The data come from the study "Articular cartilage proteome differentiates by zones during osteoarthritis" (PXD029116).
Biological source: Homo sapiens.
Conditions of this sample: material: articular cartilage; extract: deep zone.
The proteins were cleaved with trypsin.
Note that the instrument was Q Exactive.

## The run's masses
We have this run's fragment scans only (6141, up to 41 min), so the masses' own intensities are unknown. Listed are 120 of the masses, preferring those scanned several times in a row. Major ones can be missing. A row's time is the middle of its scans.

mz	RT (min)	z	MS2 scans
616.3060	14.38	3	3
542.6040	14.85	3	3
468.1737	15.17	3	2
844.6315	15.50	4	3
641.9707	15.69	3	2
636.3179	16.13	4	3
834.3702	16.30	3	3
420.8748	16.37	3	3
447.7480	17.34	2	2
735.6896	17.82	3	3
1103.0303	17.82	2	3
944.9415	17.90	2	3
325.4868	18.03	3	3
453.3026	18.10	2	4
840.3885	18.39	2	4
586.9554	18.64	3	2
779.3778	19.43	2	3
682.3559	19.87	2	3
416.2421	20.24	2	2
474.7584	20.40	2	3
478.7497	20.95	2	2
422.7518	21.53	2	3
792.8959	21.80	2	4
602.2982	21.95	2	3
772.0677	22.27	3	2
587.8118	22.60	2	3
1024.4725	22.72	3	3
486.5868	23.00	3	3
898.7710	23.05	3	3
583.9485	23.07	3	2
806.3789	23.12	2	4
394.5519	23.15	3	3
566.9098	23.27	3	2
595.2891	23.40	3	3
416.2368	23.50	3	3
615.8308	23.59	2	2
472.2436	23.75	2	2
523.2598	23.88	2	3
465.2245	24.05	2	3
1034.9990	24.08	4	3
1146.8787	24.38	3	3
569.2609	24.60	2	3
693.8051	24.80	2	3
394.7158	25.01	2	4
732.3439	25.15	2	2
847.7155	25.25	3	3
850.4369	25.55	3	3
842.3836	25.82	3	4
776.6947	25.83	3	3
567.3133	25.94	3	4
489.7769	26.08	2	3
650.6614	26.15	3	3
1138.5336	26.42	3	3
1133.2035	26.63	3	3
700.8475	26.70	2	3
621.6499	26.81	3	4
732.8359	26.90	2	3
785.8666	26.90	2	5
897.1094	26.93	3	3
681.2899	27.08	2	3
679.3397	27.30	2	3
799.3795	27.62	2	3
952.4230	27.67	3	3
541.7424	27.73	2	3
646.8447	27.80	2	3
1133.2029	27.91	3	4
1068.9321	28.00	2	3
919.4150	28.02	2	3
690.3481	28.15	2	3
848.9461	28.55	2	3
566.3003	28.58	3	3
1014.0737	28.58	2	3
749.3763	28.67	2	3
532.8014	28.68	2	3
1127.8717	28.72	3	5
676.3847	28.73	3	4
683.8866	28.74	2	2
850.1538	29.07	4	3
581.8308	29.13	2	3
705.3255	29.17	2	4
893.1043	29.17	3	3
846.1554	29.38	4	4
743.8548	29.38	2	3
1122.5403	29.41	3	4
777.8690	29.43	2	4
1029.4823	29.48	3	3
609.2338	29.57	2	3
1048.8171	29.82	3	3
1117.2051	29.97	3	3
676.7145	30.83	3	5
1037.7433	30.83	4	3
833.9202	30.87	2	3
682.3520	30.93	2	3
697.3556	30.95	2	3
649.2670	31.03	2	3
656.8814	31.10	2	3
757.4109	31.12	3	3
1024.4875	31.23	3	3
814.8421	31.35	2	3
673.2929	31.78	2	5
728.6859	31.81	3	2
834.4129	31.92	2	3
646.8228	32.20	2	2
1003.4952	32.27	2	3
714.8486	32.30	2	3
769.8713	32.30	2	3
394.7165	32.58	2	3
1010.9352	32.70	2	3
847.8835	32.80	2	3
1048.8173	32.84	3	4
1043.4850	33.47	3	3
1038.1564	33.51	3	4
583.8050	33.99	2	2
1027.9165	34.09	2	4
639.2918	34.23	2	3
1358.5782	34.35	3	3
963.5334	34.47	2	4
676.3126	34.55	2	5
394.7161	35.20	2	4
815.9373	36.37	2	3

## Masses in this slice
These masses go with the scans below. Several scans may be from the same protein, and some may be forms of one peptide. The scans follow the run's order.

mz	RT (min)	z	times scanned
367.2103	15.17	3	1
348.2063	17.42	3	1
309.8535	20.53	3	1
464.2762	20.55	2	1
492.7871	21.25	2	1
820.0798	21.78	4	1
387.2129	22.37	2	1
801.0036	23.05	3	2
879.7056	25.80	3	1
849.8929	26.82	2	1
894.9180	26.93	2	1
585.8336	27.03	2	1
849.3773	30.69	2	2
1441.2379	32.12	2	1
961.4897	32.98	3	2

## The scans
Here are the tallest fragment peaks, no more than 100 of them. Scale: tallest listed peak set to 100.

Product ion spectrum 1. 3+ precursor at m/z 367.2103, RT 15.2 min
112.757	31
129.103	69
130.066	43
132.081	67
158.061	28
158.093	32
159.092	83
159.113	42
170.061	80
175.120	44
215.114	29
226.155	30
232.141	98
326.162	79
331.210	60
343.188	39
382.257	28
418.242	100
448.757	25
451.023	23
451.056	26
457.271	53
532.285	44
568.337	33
Candidate: WRPKNSVGR
How sure: 0.99
What each peak is: {"175.120": "y1", "232.141": "y2", "331.210": "y3", "418.242": "y4", "532.285": "y5", "457.271": "y8^2", "343.188": "b2", "568.337": "b4", "158.093": "y1-NH3", "215.114": "y2-NH3", "448.757": "y8-NH3^2", "326.162": "b2-NH3", "226.155": "internal-PK", "382.257": "internal-RPK", "159.092": "immonium W"}

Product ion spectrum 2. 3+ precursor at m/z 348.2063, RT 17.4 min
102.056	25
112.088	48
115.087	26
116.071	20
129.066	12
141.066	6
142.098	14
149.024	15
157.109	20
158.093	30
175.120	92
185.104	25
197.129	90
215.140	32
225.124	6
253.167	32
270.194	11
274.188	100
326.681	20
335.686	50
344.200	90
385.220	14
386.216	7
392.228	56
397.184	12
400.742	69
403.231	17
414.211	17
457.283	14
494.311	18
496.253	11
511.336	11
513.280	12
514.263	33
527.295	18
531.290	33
Candidate: ELLRQQ[+0.9840]VR
How sure: 0.95
What each peak is: {"175.120": "y1", "274.188": "y2", "403.231": "y3", "531.290": "y4", "344.200": "y5^2", "400.742": "y6^2", "457.283": "y7^2", "157.109": "y1-H2O", "158.093": "y1-NH3", "385.220": "y3-H2O", "513.280": "y4-H2O", "514.263": "y4-NH3", "335.686": "y5-NH3^2", "392.228": "y6-NH3^2", "225.124": "b2-H2O", "494.311": "b4-H2O", "102.056": "a1", "215.140": "a2", "270.194": "internal-LR", "414.211": "internal-RQQ[+0.9840]", "511.336": "internal-LLRQ", "527.295": "internal-LRQQ[+0.9840]", "112.088": "immonium R-NH3"}

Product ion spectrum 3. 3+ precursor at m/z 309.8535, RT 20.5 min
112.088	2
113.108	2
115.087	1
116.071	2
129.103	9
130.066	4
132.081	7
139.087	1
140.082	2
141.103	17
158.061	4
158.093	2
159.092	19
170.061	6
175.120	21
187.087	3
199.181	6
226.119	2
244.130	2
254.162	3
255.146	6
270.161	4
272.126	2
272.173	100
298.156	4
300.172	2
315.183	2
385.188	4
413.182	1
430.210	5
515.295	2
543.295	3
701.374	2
Candidate: LLWKDPR
How sure: 0.98
What each peak is: {"175.120": "y1", "272.173": "y2", "515.295": "y4", "701.374": "y5", "158.093": "y1-NH3", "254.162": "y2-H2O", "255.146": "y2-NH3", "199.181": "a2", "244.130": "internal-KD", "300.172": "internal-LW", "315.183": "internal-WK", "430.210": "internal-WKD", "543.295": "internal-LWKD", "112.088": "immonium R-NH3", "159.092": "immonium W"}

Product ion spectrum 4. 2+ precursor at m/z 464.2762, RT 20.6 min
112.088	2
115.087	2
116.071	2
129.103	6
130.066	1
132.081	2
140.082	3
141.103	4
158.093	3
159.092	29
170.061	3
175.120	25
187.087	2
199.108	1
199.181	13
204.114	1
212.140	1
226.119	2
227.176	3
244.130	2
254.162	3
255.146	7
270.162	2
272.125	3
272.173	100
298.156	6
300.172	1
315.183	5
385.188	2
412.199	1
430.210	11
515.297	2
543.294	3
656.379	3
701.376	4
Same neutral mass as scan 3, in a different charge state and at about the same time. The peaks in common include that scan's y1, y2, y4 and y5.
Candidate: LLWKDPR
How sure: 0.90
What each peak is: {"175.120": "y1", "272.173": "y2", "515.297": "y4", "701.376": "y5", "227.176": "b2", "656.379": "b5", "158.093": "y1-NH3", "254.162": "y2-H2O", "255.146": "y2-NH3", "199.181": "a2", "244.130": "internal-KD", "300.172": "internal-LW", "315.183": "internal-WK", "430.210": "internal-WKD", "543.294": "internal-LWKD", "112.088": "immonium R-NH3", "159.092": "immonium W"}

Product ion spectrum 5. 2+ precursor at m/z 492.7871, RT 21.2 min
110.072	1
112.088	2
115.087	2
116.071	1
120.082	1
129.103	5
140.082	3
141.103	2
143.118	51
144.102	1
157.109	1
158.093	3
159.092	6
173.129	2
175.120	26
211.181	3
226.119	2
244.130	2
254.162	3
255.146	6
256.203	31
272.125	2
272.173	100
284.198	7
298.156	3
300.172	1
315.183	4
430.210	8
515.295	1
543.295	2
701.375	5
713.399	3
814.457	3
Relative to scan 3, this peptide measures about 57.02 Da heavier. Recurring here: that scan's y1, y2, y4 and y5.
Candidate: [+57.0215]-LLWKDPR
How sure: 0.90
What each peak is: {"175.120": "y1", "272.173": "y2", "515.295": "y4", "701.375": "y5", "814.457": "y6", "284.198": "b2", "713.399": "b5", "157.109": "y1-H2O", "158.093": "y1-NH3", "254.162": "y2-H2O", "255.146": "y2-NH3", "143.118": "a1", "256.203": "a2", "244.130": "internal-KD", "300.172": "internal-LW", "315.183": "internal-WK", "430.210": "internal-WKD", "543.295": "internal-LWKD", "112.088": "immonium R-NH3", "159.092": "immonium W"}

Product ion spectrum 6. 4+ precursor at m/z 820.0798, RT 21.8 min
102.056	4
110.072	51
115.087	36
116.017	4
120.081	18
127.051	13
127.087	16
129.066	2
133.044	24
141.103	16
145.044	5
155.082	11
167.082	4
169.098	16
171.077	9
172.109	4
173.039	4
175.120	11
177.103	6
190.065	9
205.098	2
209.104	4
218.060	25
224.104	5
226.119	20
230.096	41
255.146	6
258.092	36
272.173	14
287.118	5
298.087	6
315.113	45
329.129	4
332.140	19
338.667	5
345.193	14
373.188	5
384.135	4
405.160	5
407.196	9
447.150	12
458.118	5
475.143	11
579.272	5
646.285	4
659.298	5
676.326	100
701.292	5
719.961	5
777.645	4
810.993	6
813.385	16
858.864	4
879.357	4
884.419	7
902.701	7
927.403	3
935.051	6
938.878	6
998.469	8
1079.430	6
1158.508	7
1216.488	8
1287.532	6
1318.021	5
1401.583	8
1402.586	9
Candidate: C[+57.0215]GPC[+57.0215]PAGFTGN[+0.9840]GSHC[+57.0215]TDVNEC[+57.0215]NAHPC[+57.0215]FPR
How sure: 0.85
What each peak is: {"175.120": "y1", "272.173": "y2", "579.272": "y4", "676.326": "y5", "338.667": "y5^2", "813.385": "y6", "407.196": "y6^2", "884.419": "y7", "998.469": "y8", "1158.508": "y9", "1287.532": "y10", "1401.583": "y11", "701.292": "y11^2", "858.864": "y14^2", "938.878": "y15^2", "1079.430": "y18^2", "719.961": "y18^3", "810.993": "y21^3", "1318.021": "y23^2", "902.701": "y24^3", "935.051": "y25^3", "218.060": "b2", "315.113": "b3", "475.143": "b4", "255.146": "y2-NH3", "659.298": "y5-NH3", "133.044": "a1", "190.065": "a2", "287.118": "a3", "447.150": "a4", "127.087": "internal-GP-CO", "129.066": "internal-AG", "141.103": "internal-PA-CO", "155.082": "internal-GP", "169.098": "internal-PA", "177.103": "internal-GF-CO", "205.098": "internal-GF", "209.104": "internal-AH", "226.119": "internal-PAG", "230.096": "internal-PC[+57.0215]-CO", "258.092": "internal-PC[+57.0215]", "329.129": "internal-C[+57.0215]PA", "373.188": "internal-PAGF", "405.160": "internal-PC[+57.0215]F", "102.056": "immonium E", "110.072": "immonium H", "120.081": "immonium F", "1402.586": "y11 13C"}

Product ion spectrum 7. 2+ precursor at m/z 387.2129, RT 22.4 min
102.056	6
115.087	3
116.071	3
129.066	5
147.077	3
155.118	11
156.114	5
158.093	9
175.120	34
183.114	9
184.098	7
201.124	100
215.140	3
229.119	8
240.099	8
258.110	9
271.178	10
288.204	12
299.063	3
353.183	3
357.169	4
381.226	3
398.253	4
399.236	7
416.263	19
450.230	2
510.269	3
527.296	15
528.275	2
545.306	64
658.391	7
Candidate: DLVPSSR
How sure: 0.45
Close rivals: LDADLAR (prob. 0.10)
Another sequence also explains some of the peaks.
What each peak is for the leading candidate: {"175.120": "y1", "545.306": "y5", "658.391": "y6", "229.119": "b2", "158.093": "y1-NH3", "527.296": "y5-H2O", "528.275": "y5-NH3", "201.124": "a2"}

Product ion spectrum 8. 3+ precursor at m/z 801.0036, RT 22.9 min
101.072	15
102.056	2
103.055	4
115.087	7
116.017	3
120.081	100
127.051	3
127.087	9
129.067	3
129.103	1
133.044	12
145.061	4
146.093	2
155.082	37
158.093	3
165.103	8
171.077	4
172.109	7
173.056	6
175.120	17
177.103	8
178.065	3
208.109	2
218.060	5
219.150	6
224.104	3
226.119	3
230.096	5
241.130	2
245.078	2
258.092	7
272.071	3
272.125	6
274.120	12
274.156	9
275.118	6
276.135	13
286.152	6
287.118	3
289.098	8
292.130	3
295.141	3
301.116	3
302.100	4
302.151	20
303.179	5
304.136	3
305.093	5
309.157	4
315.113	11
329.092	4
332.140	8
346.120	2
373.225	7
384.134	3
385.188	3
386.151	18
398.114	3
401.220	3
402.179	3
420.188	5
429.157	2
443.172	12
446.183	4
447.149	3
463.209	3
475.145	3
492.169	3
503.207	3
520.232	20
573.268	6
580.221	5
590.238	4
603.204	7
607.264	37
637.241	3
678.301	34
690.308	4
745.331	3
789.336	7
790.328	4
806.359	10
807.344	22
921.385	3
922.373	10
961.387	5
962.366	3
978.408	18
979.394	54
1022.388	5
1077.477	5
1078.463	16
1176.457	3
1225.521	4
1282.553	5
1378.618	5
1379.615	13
Candidate: GSFQC[+57.0215]GPC[+57.0215]QPGFVGDQ[+0.9840]ASGC[+57.0215]QR
How sure: 0.98
What each peak is: {"175.120": "y1", "303.179": "y2", "463.209": "y3", "520.232": "y4", "607.264": "y5", "304.136": "y5^2", "678.301": "y6", "807.344": "y7", "922.373": "y8", "979.394": "y9", "1078.463": "y10", "1225.521": "y11", "1282.553": "y12", "1379.615": "y13", "690.308": "y13^2", "145.061": "b2", "292.130": "b3", "420.188": "b4", "580.221": "b5", "637.241": "b6", "1022.388": "b9", "1176.457": "b11", "158.093": "y1-NH3", "286.152": "y2-NH3", "446.183": "y3-NH3", "503.207": "y4-NH3", "590.238": "y5-NH3", "789.336": "y7-H2O", "961.387": "y9-H2O", "962.366": "y9-NH3", "745.331": "y14-H2O^2", "127.051": "b2-H2O", "274.120": "b3-H2O", "402.179": "b4-H2O", "127.087": "internal-GP-CO", "155.082": "internal-GP", "173.056": "internal-GD", "218.060": "internal-C[+57.0215]G", "226.119": "internal-QP", "230.096": "internal-PC[+57.0215]-CO", "245.078": "internal-DQ[+0.9840]", "258.092": "internal-PC[+57.0215]", "272.125": "internal-VGD", "276.135": "internal-FQ", "289.098": "internal-QC[+57.0215]", "302.100": "internal-GDQ[+0.9840]", "302.151": "internal-PGF", "305.093": "internal-SGC[+57.0215]", "315.113": "internal-C[+57.0215]GP", "346.120": "internal-QC[+57.0215]G", "386.151": "internal-PC[+57.0215]Q", "401.220": "internal-PGFV", "443.172": "internal-QC[+57.0215]GP", "475.145": "internal-C[+57.0215]GPC[+57.0215]", "573.268": "internal-PGFVGD", "101.072": "immonium Q", "120.081": "immonium F", "133.044": "immonium C(cam)"}

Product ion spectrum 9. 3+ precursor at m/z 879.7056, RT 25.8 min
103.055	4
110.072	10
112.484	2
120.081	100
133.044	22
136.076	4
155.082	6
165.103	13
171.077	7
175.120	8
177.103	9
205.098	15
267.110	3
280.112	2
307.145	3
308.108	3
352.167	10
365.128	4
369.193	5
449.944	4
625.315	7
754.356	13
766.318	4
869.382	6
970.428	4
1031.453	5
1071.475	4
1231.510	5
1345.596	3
Candidate: FGFC[+57.0215]PM[+15.9949]AAHEEIC[+57.0215]TTN[+0.9840]EGVMYR
How sure: 0.55
Close rivals: FGFC[+57.0215]P[+15.9949]MAAHEEIC[+57.0215]TTN[+0.9840]EGVMYR (prob. 0.35)
The doubt is over which residue is modified.
What each peak is for the leading candidate: {"175.120": "y1", "625.315": "y5", "754.356": "y6", "869.382": "y7", "970.428": "y8", "1071.475": "y9", "1231.510": "y10", "205.098": "b2", "352.167": "b3", "177.103": "a2", "267.110": "internal-HE", "280.112": "internal-FC[+57.0215]-CO", "308.108": "internal-FC[+57.0215]", "365.128": "internal-GFC[+57.0215]", "110.072": "immonium H", "120.081": "immonium F", "133.044": "immonium C(cam)", "136.076": "immonium Y"}

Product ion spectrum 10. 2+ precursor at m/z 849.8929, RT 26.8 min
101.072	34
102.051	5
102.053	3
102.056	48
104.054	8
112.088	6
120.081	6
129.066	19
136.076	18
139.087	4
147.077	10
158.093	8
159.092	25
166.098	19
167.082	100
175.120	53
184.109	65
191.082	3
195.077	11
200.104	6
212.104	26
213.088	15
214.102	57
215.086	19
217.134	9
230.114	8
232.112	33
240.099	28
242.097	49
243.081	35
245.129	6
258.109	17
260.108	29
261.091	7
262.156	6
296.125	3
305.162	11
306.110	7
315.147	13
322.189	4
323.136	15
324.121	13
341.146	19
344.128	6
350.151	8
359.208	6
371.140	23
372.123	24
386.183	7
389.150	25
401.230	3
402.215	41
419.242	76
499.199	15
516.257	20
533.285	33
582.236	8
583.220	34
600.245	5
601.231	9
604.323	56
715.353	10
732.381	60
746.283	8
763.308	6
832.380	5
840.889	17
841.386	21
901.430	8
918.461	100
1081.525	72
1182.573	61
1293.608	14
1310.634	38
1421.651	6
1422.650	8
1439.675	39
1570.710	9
Candidate: QMEQTYWQANPFR
How sure: 0.99
What each peak is: {"175.120": "y1", "322.189": "y2", "419.242": "y3", "533.285": "y4", "604.323": "y5", "732.381": "y6", "918.461": "y7", "1081.525": "y8", "1182.573": "y9", "1310.634": "y10", "1439.675": "y11", "1570.710": "y12", "260.108": "b2", "389.150": "b3", "158.093": "y1-NH3", "305.162": "y2-NH3", "401.230": "y3-H2O", "402.215": "y3-NH3", "516.257": "y4-NH3", "715.353": "y6-NH3", "901.430": "y7-NH3", "1293.608": "y10-NH3", "1422.650": "y11-NH3", "242.097": "b2-H2O", "243.081": "b2-NH3", "371.140": "b3-H2O", "372.123": "b3-NH3", "499.199": "b4-H2O", "600.245": "b5-H2O", "601.231": "b5-NH3", "763.308": "b6-H2O", "101.072": "a1", "232.112": "a2", "840.889": "prec-H2O^2", "841.386": "prec-NH3^2", "184.109": "internal-NP-CO", "200.104": "internal-QA", "212.104": "internal-NP", "217.134": "internal-PF-CO", "230.114": "internal-QT", "240.099": "internal-EQ-H2O", "245.129": "internal-PF", "258.109": "internal-EQ", "261.091": "internal-ME", "315.147": "internal-WQ", "350.151": "internal-YW", "386.183": "internal-WQA", "102.056": "immonium E", "104.054": "immonium M", "112.088": "immonium R-NH3", "120.081": "immonium F", "136.076": "immonium Y", "159.092": "immonium W"}

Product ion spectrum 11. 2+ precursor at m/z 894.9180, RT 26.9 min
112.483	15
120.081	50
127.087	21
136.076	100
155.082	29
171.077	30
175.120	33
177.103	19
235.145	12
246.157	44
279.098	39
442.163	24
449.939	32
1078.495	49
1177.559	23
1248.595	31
Candidate: YDYVAVFNGGEVNDAR
How sure: 0.90
What each peak is: {"175.120": "y1", "246.157": "y2", "1078.495": "y10", "1177.559": "y11", "1248.595": "y12", "279.098": "b2", "442.163": "b3", "120.081": "immonium F", "136.076": "immonium Y"}

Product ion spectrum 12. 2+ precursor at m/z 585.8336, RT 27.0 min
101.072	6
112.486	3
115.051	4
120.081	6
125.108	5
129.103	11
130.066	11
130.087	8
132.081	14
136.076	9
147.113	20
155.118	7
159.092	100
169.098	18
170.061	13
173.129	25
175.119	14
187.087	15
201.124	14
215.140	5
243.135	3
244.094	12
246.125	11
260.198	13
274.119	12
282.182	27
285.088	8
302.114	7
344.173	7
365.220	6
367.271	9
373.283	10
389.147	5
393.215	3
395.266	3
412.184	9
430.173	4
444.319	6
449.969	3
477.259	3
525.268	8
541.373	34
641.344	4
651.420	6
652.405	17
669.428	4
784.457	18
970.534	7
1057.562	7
Candidate: LSWDQPALLK
How sure: 0.99
What each peak is: {"147.113": "y1", "260.198": "y2", "373.283": "y3", "444.319": "y4", "541.373": "y5", "669.428": "y6", "784.457": "y7", "970.534": "y8", "1057.562": "y9", "201.124": "b2", "129.103": "y1-H2O", "130.087": "y1-NH3", "652.405": "y6-NH3", "477.259": "y8-NH3^2", "173.129": "a2", "169.098": "internal-PA", "244.094": "internal-DQ", "246.125": "internal-SW-CO", "274.119": "internal-SW", "282.182": "internal-PAL", "302.114": "internal-WD", "389.147": "internal-SWD", "395.266": "internal-PALL", "412.184": "internal-DQPA", "430.173": "internal-WDQ", "101.072": "immonium Q", "159.092": "immonium W"}

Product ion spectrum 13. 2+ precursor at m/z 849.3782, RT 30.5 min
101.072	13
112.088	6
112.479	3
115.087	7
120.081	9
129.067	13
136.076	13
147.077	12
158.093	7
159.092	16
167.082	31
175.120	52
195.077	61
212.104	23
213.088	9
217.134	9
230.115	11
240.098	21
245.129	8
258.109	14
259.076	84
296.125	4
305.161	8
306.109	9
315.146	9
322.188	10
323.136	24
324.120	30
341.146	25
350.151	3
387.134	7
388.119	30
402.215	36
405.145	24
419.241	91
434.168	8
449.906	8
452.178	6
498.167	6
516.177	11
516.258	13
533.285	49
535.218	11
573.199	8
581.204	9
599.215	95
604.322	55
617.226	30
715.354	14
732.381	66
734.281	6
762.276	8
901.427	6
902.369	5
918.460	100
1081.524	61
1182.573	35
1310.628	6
Compared with scan 10, the neutral mass is about 1.03 Da lighter. The peaks in common include scan 10's y3, y4, y5, y6, y7, y8, y9 and y10. Moved by the same mass: scan 10's b2 to 259.076, b3 to 388.119.
Candidate: [-17.0265]-QM[+15.9949]EQTYWQANPFR
How sure: 0.99
What each peak is: {"175.120": "y1", "322.188": "y2", "419.241": "y3", "533.285": "y4", "604.322": "y5", "732.381": "y6", "918.460": "y7", "1081.524": "y8", "1182.573": "y9", "1310.628": "y10", "259.076": "b2", "388.119": "b3", "516.177": "b4", "617.226": "b5", "158.093": "y1-NH3", "305.161": "y2-NH3", "402.215": "y3-NH3", "516.258": "y4-NH3", "715.354": "y6-NH3", "901.427": "y7-NH3", "195.077": "b2-CH4SO", "324.120": "b3-CH4SO", "452.178": "b4-CH4SO", "498.167": "b4-H2O", "599.215": "b5-H2O", "762.276": "b6-H2O", "902.369": "b7-CH4SO", "212.104": "internal-NP", "217.134": "internal-PF-CO", "230.115": "internal-QT", "240.098": "internal-EQ-H2O", "245.129": "internal-PF", "258.109": "internal-EQ", "315.146": "internal-WQ", "350.151": "internal-YW", "387.134": "internal-M[+15.9949]EQ-H2O", "405.145": "internal-M[+15.9949]EQ", "101.072": "immonium Q", "112.088": "immonium R-NH3", "120.081": "immonium F", "136.076": "immonium Y", "159.092": "immonium W"}

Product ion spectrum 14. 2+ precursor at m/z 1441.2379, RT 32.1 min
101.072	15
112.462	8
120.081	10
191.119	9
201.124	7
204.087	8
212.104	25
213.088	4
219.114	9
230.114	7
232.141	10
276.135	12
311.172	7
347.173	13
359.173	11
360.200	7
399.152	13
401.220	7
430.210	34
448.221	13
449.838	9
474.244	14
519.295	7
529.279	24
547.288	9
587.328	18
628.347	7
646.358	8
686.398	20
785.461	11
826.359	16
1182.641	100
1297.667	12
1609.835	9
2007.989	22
Candidate: AFQTVVLDPEGDAQIDPNWVVLNQGR
How sure: 0.99
What each peak is: {"232.141": "y2", "360.200": "y3", "474.244": "y4", "587.328": "y5", "686.398": "y6", "785.461": "y7", "1182.641": "y10", "1297.667": "y11", "1609.835": "y14", "2007.989": "y18", "219.114": "b2", "347.173": "b3", "448.221": "b4", "547.288": "b5", "646.358": "b6", "430.210": "b4-H2O", "529.279": "b5-H2O", "628.347": "b6-H2O", "191.119": "a2", "519.295": "a5", "201.124": "internal-TV", "212.104": "internal-PN", "213.088": "internal-DP", "230.114": "internal-QT", "276.135": "internal-FQ", "399.152": "internal-DPEG", "101.072": "immonium Q", "120.081": "immonium F"}

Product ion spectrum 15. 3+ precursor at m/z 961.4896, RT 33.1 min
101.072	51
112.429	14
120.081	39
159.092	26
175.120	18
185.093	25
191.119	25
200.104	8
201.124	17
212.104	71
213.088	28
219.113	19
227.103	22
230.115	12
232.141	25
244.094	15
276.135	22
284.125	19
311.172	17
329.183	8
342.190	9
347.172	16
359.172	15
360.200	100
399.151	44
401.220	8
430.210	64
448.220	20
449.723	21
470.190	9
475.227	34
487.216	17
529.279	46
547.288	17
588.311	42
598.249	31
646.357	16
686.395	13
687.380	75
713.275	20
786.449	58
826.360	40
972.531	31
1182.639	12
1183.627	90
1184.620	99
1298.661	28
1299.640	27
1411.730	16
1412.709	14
Against scan 14, the neutral mass is about 0.99 Da heavier. Shared peaks include scan 14's b2, b3, b4, b5, b6, y2 and y3. Moved by the same mass: that scan's y4 to 475.227, y5 to 588.311, y6 to 687.380, y7 to 786.449, y10 to 1183.627.
Candidate: AFQTVVLDPEGDAQIDPNWVVLN[+0.9840]QGR
How sure: 0.98
What each peak is: {"175.120": "y1", "232.141": "y2", "360.200": "y3", "475.227": "y4", "588.311": "y5", "687.380": "y6", "786.449": "y7", "972.531": "y8", "1183.627": "y10", "1298.661": "y11", "1411.730": "y12", "219.113": "b2", "347.172": "b3", "448.220": "b4", "547.288": "b5", "646.357": "b6", "342.190": "y3-H2O", "430.210": "b4-H2O", "529.279": "b5-H2O", "191.119": "a2", "185.093": "internal-DP-CO", "200.104": "internal-AQ", "201.124": "internal-TV", "212.104": "internal-PN", "213.088": "internal-DP", "227.103": "internal-PE", "230.115": "internal-QT", "244.094": "internal-N[+0.9840]Q", "276.135": "internal-FQ", "284.125": "internal-PEG", "311.172": "internal-QTV-H2O", "329.183": "internal-QTV", "399.151": "internal-DPEG", "470.190": "internal-PEGDA", "598.249": "internal-PEGDAQ", "101.072": "immonium Q", "120.081": "immonium F", "159.092": "immonium W", "1184.620": "y10 13C"}

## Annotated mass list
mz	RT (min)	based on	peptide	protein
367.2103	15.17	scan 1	WRPKNSVGR	FN1
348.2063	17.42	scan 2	ELLRQQ[+0.9840]VR	COMP
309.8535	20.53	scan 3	LLWKDPR	COMP
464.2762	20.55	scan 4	LLWKDPR	COMP
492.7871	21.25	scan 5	[+57.0215]-LLWKDPR	COMP
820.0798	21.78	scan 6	C[+57.0215]GPC[+57.0215]PAGFTGN[+0.9840]GSHC[+57.0215]TDVNEC[+57.0215]NAHPC[+57.0215]FPR	COMP
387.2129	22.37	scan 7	DLVPSSR (only a guess)	-
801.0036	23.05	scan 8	GSFQC[+57.0215]GPC[+57.0215]QPGFVGDQ[+0.9840]ASGC[+57.0215]QR	COMP
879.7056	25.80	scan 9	FGFC[+57.0215]PM[+15.9949]AAHEEIC[+57.0215]TTN[+0.9840]EGVMYR (site uncertain)	FN1
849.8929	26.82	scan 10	QMEQTYWQANPFR	COMP
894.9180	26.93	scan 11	YDYVAVFNGGEVNDAR	PCOLCE2
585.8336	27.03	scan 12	LSWDQPALLK	ITIH6
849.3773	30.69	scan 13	[-17.0265]-QM[+15.9949]EQTYWQANPFR	COMP
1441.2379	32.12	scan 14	AFQTVVLDPEGDAQIDPNWVVLNQGR	COMP
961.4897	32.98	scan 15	AFQTVVLDPEGDAQIDPNWVVLN[+0.9840]QGR	COMP

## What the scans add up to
- Scans 1 and 9: 2 peptides of Fibronectin (FN1, P02751). These scans cover residues 458-479 and 645-653 of its 2477 residues.
- Scans 2, 3, 4, 5, 6, 8, 10, 13, 14 and 15: 6 peptides of Cartilage oligomeric matrix protein (COMP, P49747). These scans cover residues 50-57, 111-139, 202-223, 533-558, 616-628 and 666-672 of its 757 residues.